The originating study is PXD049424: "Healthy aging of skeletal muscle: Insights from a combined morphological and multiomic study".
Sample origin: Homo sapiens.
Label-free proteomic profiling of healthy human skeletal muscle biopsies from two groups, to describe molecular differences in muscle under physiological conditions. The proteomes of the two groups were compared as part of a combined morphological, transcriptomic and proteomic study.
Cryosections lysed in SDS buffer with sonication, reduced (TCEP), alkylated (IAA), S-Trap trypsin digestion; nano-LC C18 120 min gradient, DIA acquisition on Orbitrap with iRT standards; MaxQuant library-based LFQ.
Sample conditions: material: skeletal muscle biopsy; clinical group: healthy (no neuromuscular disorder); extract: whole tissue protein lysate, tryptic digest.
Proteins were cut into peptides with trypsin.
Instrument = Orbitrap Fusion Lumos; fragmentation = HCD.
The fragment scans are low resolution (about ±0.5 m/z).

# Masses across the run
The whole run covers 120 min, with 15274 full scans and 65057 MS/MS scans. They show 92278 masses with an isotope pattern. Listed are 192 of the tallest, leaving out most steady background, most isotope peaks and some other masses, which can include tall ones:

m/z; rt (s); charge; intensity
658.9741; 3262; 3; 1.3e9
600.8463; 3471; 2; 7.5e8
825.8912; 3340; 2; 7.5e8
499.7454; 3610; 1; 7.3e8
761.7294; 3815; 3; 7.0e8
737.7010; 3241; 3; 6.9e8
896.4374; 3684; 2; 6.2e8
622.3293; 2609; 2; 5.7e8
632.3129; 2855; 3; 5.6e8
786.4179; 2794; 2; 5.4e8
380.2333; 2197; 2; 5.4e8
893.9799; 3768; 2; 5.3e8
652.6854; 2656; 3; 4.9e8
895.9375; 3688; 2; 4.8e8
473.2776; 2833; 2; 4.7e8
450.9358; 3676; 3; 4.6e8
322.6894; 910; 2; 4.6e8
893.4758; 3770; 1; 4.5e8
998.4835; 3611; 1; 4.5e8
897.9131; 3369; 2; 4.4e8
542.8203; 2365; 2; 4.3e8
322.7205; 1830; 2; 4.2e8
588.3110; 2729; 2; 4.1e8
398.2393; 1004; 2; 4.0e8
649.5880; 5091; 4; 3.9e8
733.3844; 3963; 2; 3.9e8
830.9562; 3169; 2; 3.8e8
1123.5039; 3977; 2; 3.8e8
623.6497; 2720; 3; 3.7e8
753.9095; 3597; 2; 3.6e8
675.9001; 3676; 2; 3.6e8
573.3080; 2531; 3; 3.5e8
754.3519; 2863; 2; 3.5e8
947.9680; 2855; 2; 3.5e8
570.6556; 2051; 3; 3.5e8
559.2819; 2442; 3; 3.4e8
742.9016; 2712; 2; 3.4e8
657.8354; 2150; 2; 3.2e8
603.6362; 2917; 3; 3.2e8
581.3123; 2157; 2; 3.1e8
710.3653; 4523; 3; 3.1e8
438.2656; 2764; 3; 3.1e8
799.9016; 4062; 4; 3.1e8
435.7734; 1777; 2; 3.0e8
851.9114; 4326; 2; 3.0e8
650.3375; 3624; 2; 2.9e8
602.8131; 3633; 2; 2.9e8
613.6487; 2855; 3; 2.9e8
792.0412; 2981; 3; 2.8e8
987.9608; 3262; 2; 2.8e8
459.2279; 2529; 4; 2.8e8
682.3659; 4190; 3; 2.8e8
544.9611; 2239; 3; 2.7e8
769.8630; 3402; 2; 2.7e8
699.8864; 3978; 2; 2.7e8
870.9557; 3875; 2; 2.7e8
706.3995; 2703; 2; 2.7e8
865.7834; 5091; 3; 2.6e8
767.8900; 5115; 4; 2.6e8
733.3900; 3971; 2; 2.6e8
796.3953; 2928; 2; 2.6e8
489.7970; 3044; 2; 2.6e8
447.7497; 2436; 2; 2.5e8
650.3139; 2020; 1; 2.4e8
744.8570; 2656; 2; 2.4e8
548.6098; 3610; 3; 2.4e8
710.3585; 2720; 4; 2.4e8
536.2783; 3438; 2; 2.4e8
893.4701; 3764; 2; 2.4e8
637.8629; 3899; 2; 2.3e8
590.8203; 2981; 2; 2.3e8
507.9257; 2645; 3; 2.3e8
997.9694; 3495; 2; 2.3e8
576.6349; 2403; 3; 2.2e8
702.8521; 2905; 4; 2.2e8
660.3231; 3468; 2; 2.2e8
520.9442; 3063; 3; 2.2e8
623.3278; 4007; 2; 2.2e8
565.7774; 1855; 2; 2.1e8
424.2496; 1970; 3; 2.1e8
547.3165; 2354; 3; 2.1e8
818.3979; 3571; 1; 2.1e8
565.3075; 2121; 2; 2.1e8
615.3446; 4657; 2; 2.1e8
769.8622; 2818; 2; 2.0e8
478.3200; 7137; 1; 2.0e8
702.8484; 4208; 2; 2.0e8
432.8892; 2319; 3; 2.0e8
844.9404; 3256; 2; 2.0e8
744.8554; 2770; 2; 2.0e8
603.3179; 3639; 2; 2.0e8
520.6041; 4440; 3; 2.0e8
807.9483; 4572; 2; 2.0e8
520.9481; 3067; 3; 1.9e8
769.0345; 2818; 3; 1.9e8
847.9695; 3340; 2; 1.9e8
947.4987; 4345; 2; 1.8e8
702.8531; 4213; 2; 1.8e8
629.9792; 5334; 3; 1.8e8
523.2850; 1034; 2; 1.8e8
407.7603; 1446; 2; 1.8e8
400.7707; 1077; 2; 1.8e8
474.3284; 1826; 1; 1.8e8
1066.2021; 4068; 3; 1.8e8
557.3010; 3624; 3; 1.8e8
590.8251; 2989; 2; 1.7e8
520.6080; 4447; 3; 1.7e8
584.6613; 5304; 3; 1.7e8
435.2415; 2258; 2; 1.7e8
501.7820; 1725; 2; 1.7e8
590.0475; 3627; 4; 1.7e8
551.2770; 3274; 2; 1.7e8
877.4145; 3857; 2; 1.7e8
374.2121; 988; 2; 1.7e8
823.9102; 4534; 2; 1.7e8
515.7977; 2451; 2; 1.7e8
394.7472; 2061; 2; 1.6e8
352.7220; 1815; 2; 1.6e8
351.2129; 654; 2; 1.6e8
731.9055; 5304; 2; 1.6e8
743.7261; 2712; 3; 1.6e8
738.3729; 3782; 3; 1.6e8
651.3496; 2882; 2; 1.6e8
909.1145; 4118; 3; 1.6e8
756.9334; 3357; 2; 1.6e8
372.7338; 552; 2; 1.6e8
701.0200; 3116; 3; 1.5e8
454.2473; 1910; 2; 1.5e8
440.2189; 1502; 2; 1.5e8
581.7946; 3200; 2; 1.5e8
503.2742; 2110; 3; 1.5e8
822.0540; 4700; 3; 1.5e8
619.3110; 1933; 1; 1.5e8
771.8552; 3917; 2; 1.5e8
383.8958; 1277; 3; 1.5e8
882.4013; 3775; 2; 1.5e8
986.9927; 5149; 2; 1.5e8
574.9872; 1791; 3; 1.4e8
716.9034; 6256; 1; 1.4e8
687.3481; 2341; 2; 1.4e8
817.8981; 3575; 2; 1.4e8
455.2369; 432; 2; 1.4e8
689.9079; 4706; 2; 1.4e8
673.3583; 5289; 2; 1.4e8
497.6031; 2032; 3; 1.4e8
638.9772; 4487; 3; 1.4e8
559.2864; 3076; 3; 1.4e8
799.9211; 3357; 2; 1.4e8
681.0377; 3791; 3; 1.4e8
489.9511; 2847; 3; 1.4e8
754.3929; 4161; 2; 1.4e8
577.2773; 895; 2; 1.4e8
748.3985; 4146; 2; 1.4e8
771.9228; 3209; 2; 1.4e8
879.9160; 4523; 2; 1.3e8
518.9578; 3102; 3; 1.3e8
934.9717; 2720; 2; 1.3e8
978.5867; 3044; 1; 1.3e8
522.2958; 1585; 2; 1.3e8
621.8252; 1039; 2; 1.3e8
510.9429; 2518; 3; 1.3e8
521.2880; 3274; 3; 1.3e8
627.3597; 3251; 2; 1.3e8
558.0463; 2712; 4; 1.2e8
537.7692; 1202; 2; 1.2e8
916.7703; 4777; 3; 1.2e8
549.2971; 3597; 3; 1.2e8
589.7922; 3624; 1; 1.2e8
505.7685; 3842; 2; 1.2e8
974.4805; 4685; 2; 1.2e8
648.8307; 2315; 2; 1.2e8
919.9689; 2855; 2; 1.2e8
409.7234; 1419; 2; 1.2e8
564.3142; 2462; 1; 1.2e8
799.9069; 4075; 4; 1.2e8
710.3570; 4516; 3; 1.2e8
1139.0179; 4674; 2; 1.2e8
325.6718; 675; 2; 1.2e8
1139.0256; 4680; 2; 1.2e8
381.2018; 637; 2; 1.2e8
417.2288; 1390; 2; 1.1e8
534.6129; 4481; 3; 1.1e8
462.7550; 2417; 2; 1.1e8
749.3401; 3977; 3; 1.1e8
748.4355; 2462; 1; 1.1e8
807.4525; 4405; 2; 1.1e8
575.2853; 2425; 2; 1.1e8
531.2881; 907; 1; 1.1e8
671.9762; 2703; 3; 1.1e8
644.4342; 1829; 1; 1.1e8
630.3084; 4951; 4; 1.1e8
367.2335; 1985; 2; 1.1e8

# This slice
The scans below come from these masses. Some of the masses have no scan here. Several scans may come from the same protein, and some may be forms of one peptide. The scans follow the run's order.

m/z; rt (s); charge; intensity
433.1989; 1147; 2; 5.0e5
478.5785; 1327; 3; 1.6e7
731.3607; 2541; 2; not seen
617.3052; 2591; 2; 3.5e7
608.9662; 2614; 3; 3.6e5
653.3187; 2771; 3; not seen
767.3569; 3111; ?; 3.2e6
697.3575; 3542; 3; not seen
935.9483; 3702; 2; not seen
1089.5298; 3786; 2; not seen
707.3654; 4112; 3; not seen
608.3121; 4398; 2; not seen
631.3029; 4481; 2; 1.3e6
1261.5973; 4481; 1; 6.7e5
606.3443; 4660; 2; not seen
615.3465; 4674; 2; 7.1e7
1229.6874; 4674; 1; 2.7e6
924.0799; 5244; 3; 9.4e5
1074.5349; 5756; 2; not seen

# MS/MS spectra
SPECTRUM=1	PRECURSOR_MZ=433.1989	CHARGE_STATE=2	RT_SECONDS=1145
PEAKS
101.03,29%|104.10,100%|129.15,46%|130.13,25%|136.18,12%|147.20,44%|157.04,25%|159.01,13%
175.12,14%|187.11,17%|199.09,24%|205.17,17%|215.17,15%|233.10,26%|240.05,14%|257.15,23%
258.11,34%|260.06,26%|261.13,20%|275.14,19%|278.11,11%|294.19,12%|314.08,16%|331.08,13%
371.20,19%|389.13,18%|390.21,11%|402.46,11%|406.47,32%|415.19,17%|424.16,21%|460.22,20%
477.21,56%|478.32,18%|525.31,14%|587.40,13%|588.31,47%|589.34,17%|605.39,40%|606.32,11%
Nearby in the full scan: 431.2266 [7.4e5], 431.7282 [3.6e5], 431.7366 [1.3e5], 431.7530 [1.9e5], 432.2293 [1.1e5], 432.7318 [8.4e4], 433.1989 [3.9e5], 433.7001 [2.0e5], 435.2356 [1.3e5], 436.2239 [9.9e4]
Proposed sequence: [Formyl]-TMQAMQK
Reliability: leaning
Ion assignments: 104.10 imm M | 477.21 y4 | 588.31 y5-NH3 | 129.15 y1-H2O | 147.20 y1 | 605.39 y5 | 233.10 a2 | 257.15 y2-H2O | 424.16 parent-H2O++ | 460.22 b4 | 261.13 b2 | 371.20 b3-H2O | 275.14 y2 | 389.13 b3 | 478.32 y4 M+1 | 589.34 y5-NH3 M+1 | 606.32 y5 M+1

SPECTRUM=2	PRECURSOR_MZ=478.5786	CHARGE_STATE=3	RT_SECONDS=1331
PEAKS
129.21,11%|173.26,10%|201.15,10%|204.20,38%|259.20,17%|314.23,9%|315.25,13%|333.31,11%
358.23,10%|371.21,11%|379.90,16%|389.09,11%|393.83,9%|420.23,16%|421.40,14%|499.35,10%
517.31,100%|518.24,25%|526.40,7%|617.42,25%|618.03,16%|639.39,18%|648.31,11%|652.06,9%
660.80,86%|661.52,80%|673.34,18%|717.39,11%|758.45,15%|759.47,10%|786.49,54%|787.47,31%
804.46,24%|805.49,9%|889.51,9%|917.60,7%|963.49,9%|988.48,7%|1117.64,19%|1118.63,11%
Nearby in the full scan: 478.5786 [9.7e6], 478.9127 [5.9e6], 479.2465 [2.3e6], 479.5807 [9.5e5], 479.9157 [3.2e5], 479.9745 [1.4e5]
Proposed sequence: ISNRPAFMPSEGK
Reliability: tentative
Lower-ranked matches: LSNRPAFMPSEGK (tentative)
Leucine and isoleucine cannot be told apart here.
Ion assignments (best match): 517.31 y5 | 660.80 y12++ | 786.49 b7 | 204.20 y2 | 787.47 b7 M+1 | 518.24 y5 M+1 | 617.42 y11++ | 639.39 b6 | 259.20 y5++ | 420.23 y4 | 315.25 b3 | 333.31 y3 | 648.31 y6 | 129.21 y1-H2O | 201.15 b2 | 173.26 a2 | 963.49 y9 | 393.83 b7++ | 652.06 y12-H2O++ | 917.60 b8

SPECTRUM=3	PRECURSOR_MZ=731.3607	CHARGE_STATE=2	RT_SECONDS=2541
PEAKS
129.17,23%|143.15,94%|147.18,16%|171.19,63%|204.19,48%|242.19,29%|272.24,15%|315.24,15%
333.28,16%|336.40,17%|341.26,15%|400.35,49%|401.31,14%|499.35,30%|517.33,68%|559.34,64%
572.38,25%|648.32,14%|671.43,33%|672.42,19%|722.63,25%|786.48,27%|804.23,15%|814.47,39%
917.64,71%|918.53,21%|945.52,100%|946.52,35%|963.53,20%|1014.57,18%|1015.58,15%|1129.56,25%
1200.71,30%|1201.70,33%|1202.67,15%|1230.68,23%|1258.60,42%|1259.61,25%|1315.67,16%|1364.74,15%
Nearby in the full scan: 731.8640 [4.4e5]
Proposed sequence: [Formyl]-ISNRPAFMPSEGK
Reliability: tentative
Lower-ranked matches: [Formyl]-LSNRPAFMPSEGK (tentative)
Leucine and isoleucine cannot be told apart here.
Ion assignments (best match): 945.52 b8 | 517.33 y5 | 204.19 y2 | 1258.60 b11 | 814.47 b7 | 946.52 b8 M+1 | 499.35 b4 | 786.48 a7 | 1129.56 b10 | 1259.61 b11 M+1 | 722.63 parent-H2O++ | 1230.68 a11 | 129.17 y1-H2O | 963.53 y9 | 1014.57 a9 | 1315.67 b12 | 147.18 y1 | 333.28 y3 | 315.24 a3 or y3-H2O | 648.32 y6

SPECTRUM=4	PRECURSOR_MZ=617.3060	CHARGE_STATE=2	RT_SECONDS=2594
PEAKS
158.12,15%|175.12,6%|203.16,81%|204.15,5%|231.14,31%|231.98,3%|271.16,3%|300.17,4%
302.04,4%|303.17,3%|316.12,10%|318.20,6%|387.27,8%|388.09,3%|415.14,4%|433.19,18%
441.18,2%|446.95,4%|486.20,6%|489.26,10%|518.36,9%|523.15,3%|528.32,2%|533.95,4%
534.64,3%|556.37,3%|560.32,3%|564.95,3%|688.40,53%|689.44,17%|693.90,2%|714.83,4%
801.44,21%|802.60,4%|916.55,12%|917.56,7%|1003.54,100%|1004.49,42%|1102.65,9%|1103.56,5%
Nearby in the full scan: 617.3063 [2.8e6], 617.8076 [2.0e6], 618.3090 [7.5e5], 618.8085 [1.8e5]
Proposed sequence: MVSDIAGAWQR
Reliability: confident
Ion assignments: 1003.54 y9 | 203.16 a2 | 688.40 y6 | 1004.49 y9 M+1 | 231.14 b2 | 801.44 y7 | 433.19 b4 | 689.44 y6 M+1 | 158.12 y1-NH3 | 916.55 y8 | 489.26 y3 | 518.36 a5 | 1102.65 y10 | 917.56 y8 M+1 | 175.12 y1 | 318.20 b3 | 1103.56 y10 M+1 | 300.17 b3-H2O | 415.14 b4-H2O | 802.60 y7 M+1 | 560.32 y4 | 303.17 y2 | 528.32 b5-H2O

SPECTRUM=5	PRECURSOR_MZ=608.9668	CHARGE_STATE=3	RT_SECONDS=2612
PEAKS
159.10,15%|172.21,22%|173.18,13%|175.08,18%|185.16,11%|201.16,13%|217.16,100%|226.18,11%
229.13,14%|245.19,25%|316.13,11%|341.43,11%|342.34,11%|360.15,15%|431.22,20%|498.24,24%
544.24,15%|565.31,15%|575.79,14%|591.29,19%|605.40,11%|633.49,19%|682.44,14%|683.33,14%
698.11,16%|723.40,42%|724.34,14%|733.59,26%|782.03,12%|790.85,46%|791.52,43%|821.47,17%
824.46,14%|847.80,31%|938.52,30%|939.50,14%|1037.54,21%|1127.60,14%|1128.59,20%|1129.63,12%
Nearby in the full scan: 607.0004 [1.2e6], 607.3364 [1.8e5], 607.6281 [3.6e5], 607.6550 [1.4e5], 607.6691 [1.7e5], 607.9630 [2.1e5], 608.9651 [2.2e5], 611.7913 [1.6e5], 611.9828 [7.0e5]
Proposed sequence: MLDAEDIVNTPKPD[Dehydrated]ER
Reliability: leaning
Lower-ranked matches: MLDAEDIVNTPKPDE[Dehydrated]R (doubtful)
The doubt is over which residue is modified.
Ion assignments (best match): 217.16 a2 | 790.85 y14++ | 723.40 y6 | 847.80 y15++ | 938.52 y8 | 733.59 y13++ | 245.19 b2 | 498.24 y4 | 1037.54 y9 | 431.22 b4 | 633.49 y11++ | 591.29 b11-H2O++ | 175.08 y1 | 698.11 y12++ | 360.15 b3 | 565.31 y15+++ | 575.79 y10++ | 939.50 y8 M+1 | 724.34 y6 M+1 | 824.46 y7 | 201.16 y3++ | 782.03 y14-H2O++

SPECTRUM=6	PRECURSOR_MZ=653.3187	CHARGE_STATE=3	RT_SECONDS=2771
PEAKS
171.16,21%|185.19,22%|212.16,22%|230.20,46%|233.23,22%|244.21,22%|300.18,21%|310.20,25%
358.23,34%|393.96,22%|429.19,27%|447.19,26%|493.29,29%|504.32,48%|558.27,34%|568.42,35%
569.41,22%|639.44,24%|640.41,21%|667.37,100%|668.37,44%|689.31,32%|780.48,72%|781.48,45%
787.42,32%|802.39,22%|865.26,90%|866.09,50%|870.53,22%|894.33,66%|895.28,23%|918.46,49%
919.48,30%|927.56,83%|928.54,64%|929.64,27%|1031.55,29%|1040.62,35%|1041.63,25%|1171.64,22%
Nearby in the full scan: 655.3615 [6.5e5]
Proposed sequence: TKPSDEEMLFIYGHYK
Reliability: confident
Ion assignments: 667.37 y5 | 865.26 y14++ | 927.56 y7 | 780.48 y6 | 918.46 b8 | 504.32 y4 | 230.20 b2 | 781.48 y6 M+1 | 668.37 y5 M+1 | 1040.62 y8 | 787.42 b7 | 919.48 b8 M+1 | 1031.55 b9 | 429.19 y3-H2O | 447.19 y3 | 1041.63 y8 M+1 | 310.20 y2 | 212.16 b2-H2O | 1171.64 y9

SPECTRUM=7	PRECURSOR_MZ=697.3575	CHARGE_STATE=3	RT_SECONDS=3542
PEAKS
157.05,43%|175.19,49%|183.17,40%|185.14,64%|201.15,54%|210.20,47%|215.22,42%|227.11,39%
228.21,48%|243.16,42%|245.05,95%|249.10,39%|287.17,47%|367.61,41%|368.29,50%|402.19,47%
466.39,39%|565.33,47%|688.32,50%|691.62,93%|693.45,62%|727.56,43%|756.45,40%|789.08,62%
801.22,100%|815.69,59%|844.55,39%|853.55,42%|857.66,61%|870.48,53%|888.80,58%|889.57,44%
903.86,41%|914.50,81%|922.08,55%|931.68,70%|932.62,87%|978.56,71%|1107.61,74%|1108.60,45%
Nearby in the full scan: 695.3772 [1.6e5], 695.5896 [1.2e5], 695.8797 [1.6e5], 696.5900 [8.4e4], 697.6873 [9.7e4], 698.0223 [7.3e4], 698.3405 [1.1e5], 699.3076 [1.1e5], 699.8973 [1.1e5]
Proposed sequence: [Formyl]-KAGTQIENIEEDFRNGLK
Reliability: fairly confident
Ion assignments: 691.62 parent-H2O+++ | 1107.61 y9 | 978.56 y8 | 789.08 y13++ | 870.48 b8 | 228.21 b2 | 1108.60 y9 M+1 | 157.05 b1 | 903.86 y15++ | 756.45 b7

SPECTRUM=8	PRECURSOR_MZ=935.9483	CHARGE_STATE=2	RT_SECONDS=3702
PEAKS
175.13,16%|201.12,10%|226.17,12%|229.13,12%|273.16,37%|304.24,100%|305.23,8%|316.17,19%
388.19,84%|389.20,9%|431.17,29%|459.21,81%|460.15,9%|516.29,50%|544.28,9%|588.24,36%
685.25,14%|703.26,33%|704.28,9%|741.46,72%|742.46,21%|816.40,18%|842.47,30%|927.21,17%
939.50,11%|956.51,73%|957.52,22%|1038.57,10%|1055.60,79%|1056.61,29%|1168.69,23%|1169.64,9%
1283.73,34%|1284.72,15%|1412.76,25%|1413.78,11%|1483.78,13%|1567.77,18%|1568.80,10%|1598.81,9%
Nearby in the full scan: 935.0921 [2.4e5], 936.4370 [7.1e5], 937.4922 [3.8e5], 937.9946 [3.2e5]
Proposed sequence: [Formyl]-MLDAEDIVNTPKPDER
Reliability: fairly confident
Ion assignments: 304.24 y2 | 388.19 b3 | 459.21 b4 | 1055.60 y9 | 956.51 y8 | 741.46 y6 | 516.29 y4 | 273.16 b2 | 588.24 b5 | 1283.73 y11 | 703.26 b6 | 842.47 y7 | 1056.61 y9 M+1 | 431.17 a4 | 1412.76 y12 | 1168.69 y10 | 957.52 y8 M+1 | 816.40 b7 | 1567.77 b14 | 927.21 parent-H2O++ | 175.13 y1 | 1284.72 y11 M+1 | 685.25 b6-H2O | 1483.78 y13 | 939.50 y8-NH3 | 1413.78 y12 M+1 | 1038.57 y9-NH3 | 1568.80 b14 M+1 | 460.15 b4 M+1 | 389.20 b3 M+1 | 704.28 b6 M+1 | 1598.81 y14 | 1169.64 y10 M+1

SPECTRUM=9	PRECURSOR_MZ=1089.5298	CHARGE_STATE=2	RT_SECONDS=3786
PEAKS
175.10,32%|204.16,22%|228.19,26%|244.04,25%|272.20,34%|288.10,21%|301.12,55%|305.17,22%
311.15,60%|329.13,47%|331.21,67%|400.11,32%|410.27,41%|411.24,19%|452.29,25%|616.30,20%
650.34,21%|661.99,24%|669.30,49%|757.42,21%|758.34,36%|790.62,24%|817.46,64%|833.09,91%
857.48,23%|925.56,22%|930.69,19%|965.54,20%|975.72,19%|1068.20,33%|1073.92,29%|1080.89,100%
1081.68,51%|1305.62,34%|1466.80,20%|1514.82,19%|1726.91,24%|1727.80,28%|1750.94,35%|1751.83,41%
Proposed sequence: [Formyl]-QATVGDINTERPGMLDFTGK
Reliability: tentative
Ion assignments: 1080.89 parent-H2O++ | 311.15 b3-H2O | 301.12 a3 | 329.13 b3 | 1751.83 y16 M+1 | 410.27 b4-H2O | 1750.94 y16 | 1727.80 b16 M+1 | 228.19 b2 | 452.29 y4 | 1726.91 b16 | 305.17 y3 | 204.16 y2 | 925.56 y17++ | 965.54 y9

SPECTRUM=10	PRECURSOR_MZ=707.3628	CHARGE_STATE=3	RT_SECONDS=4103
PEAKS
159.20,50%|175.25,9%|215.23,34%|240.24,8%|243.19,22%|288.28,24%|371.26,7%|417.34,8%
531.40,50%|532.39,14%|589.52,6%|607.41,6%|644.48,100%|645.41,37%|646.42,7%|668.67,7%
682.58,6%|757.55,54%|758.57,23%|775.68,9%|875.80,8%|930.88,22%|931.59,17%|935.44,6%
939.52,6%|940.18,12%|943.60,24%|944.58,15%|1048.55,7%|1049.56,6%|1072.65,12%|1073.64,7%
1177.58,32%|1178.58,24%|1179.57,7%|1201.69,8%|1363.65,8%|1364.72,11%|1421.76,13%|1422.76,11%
Proposed sequence: LEQAEKGYEEWLLNEIR
Reliability: confident
Ion assignments: 644.48 y5 | 757.55 y6 | 159.20 imm W | 531.40 y4 | 645.41 y5 M+1 | 215.23 a2 | 1177.58 b10 | 1178.58 b10 M+1 | 288.28 y2 | 943.60 y7 | 758.57 y6 M+1 | 243.19 b2 | 930.88 y15-H2O++ or y15-NH3++ | 944.58 y7 M+1 | 532.39 y4 M+1 | 1421.76 y11 | 1072.65 y8 | 1422.76 y11 M+1 | 1364.72 y10 | 175.25 y1 | 775.68 y12++ | 875.80 y14++ | 417.34 y3 | 1363.65 b11 | 1201.69 y9 | 1048.55 b9 | 371.26 b3 | 1073.64 y8 M+1 | 589.52 b10++ | 682.58 b11++ | 939.52 y15++ | 1049.56 b9 M+1

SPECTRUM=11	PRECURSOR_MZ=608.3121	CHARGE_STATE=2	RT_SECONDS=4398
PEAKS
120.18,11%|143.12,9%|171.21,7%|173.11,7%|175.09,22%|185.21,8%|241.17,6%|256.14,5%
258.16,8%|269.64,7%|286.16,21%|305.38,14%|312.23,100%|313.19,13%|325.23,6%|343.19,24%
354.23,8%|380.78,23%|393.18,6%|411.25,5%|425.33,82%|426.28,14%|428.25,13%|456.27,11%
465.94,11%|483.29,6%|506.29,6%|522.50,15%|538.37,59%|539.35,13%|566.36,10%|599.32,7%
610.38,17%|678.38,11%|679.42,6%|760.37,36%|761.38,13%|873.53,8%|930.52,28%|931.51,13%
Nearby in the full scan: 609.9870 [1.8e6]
Proposed sequence: DGLGLC[Trioxidation]ALIHR
Reliability: fairly confident
Ion assignments: 312.23 y2 | 425.33 y3 | 538.37 y4 | 760.37 y6 | 930.52 y8 | 343.19 b4 | 380.78 y6++ | 175.09 y1 | 286.16 b3 | 522.50 y9++ | 426.28 y3 M+1 | 305.38 y5++ | 931.51 y8 M+1 | 428.25 a5 | 761.38 y6 M+1 | 539.35 y4 M+1 | 465.94 y8++ | 678.38 b7 | 456.27 b5 | 873.53 y7 | 258.16 a3 | 173.11 b2 | 599.32 parent-H2O++ | 325.23 b4-H2O | 679.42 b7 M+1

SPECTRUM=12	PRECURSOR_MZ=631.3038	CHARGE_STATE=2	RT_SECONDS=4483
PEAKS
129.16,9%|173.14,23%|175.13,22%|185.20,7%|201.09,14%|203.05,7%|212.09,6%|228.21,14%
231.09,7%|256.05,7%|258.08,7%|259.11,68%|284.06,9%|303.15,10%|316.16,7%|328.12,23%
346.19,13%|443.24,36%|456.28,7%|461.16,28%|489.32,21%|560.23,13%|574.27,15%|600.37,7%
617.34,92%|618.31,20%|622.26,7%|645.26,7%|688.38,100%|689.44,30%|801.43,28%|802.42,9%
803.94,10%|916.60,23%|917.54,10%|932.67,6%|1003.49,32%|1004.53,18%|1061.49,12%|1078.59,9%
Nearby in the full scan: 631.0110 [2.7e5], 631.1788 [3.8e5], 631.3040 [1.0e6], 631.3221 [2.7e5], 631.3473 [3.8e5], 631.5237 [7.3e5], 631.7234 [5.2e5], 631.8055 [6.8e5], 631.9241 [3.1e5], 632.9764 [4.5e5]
Relative to scan 4, this peptide measures about 28.00 Da heavier. Recurring here: that scan's y1, y2, y3, y4, y6, y7, y8 and y9. Moved by the same mass: that scan's b2 to 259.11, b3 to 346.19, b4 to 461.16.
Proposed sequence: [Formyl]-MVSDIAGAWQR
Reliability: fairly confident
Ion assignments: 688.38 y6 | 617.34 y5 | 259.11 b2 | 443.24 b4-H2O | 1003.49 y9 | 689.44 y6 M+1 | 461.16 b4 | 801.43 y7 | 916.60 y8 | 328.12 b3-H2O | 175.13 y1 | 489.32 y3 | 618.31 y5 M+1 | 1004.53 y9 M+1 | 574.27 b5 | 346.19 b3 | 560.23 y4 | 303.15 y2 | 917.54 y8 M+1 | 802.42 y7 M+1 | 600.37 y5-NH3 | 231.09 a2 | 622.26 parent-H2O++ | 645.26 b6

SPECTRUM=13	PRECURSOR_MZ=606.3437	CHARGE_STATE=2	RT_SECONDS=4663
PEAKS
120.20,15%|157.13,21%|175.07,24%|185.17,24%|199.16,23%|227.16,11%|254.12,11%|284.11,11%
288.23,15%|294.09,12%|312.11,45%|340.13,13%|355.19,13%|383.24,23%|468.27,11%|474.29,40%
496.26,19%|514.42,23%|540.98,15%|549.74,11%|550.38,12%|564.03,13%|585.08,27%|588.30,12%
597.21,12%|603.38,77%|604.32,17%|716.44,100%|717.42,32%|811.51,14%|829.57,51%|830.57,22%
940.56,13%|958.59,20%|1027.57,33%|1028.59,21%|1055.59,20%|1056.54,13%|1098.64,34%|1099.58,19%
Proposed sequence: LAS[Dehydrated]ELLEWIR
Reliability: tentative
Lower-ranked matches: LASE[Dehydrated]LLEWIR (doubtful)
The doubt is over which residue is modified.
Ion assignments (best match): 716.44 y5 | 603.38 y4 | 829.57 y6 | 474.29 y3 | 1098.64 y9 | 1027.57 y8 | 717.42 y5 M+1 | 175.07 y1 | 185.17 b2 | 514.42 y8++ | 383.24 b4 | 830.57 y6 M+1 | 1028.59 y8 M+1 | 157.13 a2 or y1-H2O | 958.59 y7 | 1099.58 y9 M+1 | 496.26 b5 | 604.32 y4 M+1 | 288.23 y2 | 540.98 y9-H2O++ | 811.51 y6-H2O | 940.56 y7-H2O | 355.19 a4 | 597.21 parent-H2O++ | 468.27 a5 | 549.74 y9++ | 254.12 b3

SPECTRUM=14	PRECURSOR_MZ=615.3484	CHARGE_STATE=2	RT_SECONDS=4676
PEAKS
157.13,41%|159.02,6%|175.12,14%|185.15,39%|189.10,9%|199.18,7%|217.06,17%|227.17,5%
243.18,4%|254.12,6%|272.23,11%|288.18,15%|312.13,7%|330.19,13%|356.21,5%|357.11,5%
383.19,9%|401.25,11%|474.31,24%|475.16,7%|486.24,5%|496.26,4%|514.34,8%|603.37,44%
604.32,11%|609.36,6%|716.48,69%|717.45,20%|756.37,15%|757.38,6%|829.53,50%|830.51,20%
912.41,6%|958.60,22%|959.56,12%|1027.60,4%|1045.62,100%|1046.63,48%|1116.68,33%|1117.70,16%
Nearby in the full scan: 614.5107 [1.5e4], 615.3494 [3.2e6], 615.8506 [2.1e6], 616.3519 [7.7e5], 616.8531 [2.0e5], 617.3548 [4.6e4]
Proposed sequence: LASELLEWIR
Reliability: confident
Ion assignments: 1045.62 y8 | 716.48 y5 | 829.53 y6 | 1046.63 y8 M+1 | 603.37 y4 | 157.13 a2 | 185.15 b2 | 1116.68 y9 | 474.31 y3 | 958.60 y7 | 830.51 y6 M+1 | 717.45 y5 M+1 | 1117.70 y9 M+1 | 756.37 b7 | 288.18 y2 | 175.12 y1 | 959.56 y7 M+1 | 604.32 y4 M+1 | 401.25 b4 | 272.23 b3 | 383.19 b4-H2O | 514.34 b5 | 475.16 y3 M+1 | 757.38 b7 M+1 | 254.12 b3-H2O | 159.02 imm W | 609.36 b6-H2O | 486.24 a5 | 496.26 b5-H2O

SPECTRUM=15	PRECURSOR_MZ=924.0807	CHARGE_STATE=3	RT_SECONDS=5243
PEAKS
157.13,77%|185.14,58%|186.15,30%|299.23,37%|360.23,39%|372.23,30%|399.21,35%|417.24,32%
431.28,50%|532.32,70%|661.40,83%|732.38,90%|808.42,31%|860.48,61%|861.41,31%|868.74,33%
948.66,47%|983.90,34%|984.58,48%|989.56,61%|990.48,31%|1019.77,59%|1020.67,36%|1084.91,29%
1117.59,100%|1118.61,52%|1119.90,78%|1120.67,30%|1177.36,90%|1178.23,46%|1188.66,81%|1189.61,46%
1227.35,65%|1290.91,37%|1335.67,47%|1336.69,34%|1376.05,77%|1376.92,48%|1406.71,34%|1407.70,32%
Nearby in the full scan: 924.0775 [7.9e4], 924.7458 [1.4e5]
Proposed sequence: AIMTYVSC[Trioxidation]FYHAFAGAEQAETAANR
Reliability: leaning
Ion assignments: 1117.59 y11 | 732.38 y7 | 1177.36 y21++ | 661.40 y6 | 1188.66 y12 | 1119.90 b20++ | 157.13 a2 or y1-H2O | 532.32 y5 | 989.56 y9 | 860.48 y8 | 185.14 b2 | 1118.61 y11 M+1 | 431.28 y4 | 1335.67 y13 | 1189.61 y12 M+1 | 360.23 y3 | 399.21 b4-H2O | 1336.69 y13 M+1 | 1406.71 y14 | 1407.70 y14 M+1 | 417.24 b4 | 990.48 y9 M+1 | 861.41 y8 M+1

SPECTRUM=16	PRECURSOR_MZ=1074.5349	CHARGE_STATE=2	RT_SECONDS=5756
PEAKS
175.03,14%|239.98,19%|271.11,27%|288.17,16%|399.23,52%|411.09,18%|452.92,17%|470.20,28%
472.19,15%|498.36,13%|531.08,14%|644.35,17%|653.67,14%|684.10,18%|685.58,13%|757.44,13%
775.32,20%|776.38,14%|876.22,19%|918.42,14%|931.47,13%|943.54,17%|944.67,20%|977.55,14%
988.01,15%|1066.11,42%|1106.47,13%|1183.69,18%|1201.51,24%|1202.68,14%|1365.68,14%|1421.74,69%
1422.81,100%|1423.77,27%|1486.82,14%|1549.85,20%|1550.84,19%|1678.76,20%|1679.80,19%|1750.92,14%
Against scan 10, the neutral mass is about 27.99 Da heavier. The peaks in common include scan 10's y1, y2, y5, y6, y7, y9, y11 and y12++. Moved by the same mass: that scan's b2 to 271.11, b3 to 399.23.
Proposed sequence: [Formyl]-LEQAEKGYEEWLLNEIR
Reliability: fairly confident
Ion assignments: 1421.74 y11 | 399.23 b3 | 470.20 b4 | 271.11 b2 | 1201.51 y9 | 1678.76 y13 | 1549.85 y12 | 775.32 y12++ | 1679.80 y13 M+1 | 1550.84 y12 M+1 | 1183.69 y9-H2O | 943.54 y7 | 644.35 y5 | 288.17 y2 | 175.03 y1 | 1202.68 y9 M+1 | 757.44 y6

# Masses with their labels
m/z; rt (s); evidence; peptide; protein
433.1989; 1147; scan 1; [Formyl]-TMQAMQK (uncertain); ACTN2, if the peptide is right
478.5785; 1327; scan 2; ISNRPAFMPSEGK (I or L uncertain); ACTN2 (or a close relative)
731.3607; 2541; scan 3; [Formyl]-ISNRPAFMPSEGK (only a guess); ACTN2 (or a close relative), if the peptide is right
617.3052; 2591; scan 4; MVSDIAGAWQR; ACTN2
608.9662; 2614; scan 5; MLDAEDIVNTPKPD[Dehydrated]ER (site uncertain); ACTN2
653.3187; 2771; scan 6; TKPSDEEMLFIYGHYK; DBI
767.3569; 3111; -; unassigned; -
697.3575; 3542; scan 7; [Formyl]-KAGTQIENIEEDFRNGLK; ACTN2 (or a close relative)
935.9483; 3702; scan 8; [Formyl]-MLDAEDIVNTPKPDER; ACTN2
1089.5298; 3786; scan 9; [Formyl]-QATVGDINTERPGMLDFTGK (only a guess); DBI, if the peptide is right
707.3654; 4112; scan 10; LEQAEKGYEEWLLNEIR; ACTN2 (or a close relative)
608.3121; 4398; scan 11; DGLGLC[Trioxidation]ALIHR; ACTN2
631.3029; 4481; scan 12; [Formyl]-MVSDIAGAWQR; ACTN2
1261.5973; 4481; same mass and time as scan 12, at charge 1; [Formyl]-MVSDIAGAWQR; ACTN2
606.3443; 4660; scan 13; LAS[Dehydrated]ELLEWIR (site uncertain); ACTN2 (or a close relative)
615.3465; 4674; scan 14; LASELLEWIR; ACTN2 (or a close relative)
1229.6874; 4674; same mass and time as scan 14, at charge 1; LASELLEWIR; ACTN2 (or a close relative)
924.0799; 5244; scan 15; AIMTYVSC[Trioxidation]FYHAFAGAEQAETAANR (uncertain); ACTN2 (or a close relative), if the peptide is right
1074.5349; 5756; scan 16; [Formyl]-LEQAEKGYEEWLLNEIR; ACTN2 (or a close relative)

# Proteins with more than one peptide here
- Scans 2, 4, 5, 7, 8, 10, 11, 12, 13, 14 and 16: 7 peptides of Alpha-actinin-2 (ACTN2, P35609). These scans cover residues 54-71, 182-192, 228-243, 289-298 and 354-394 of its 894 residues. 4 of the peptides could also come from a close relative. Scans 1, 3 and 15 may belong here too.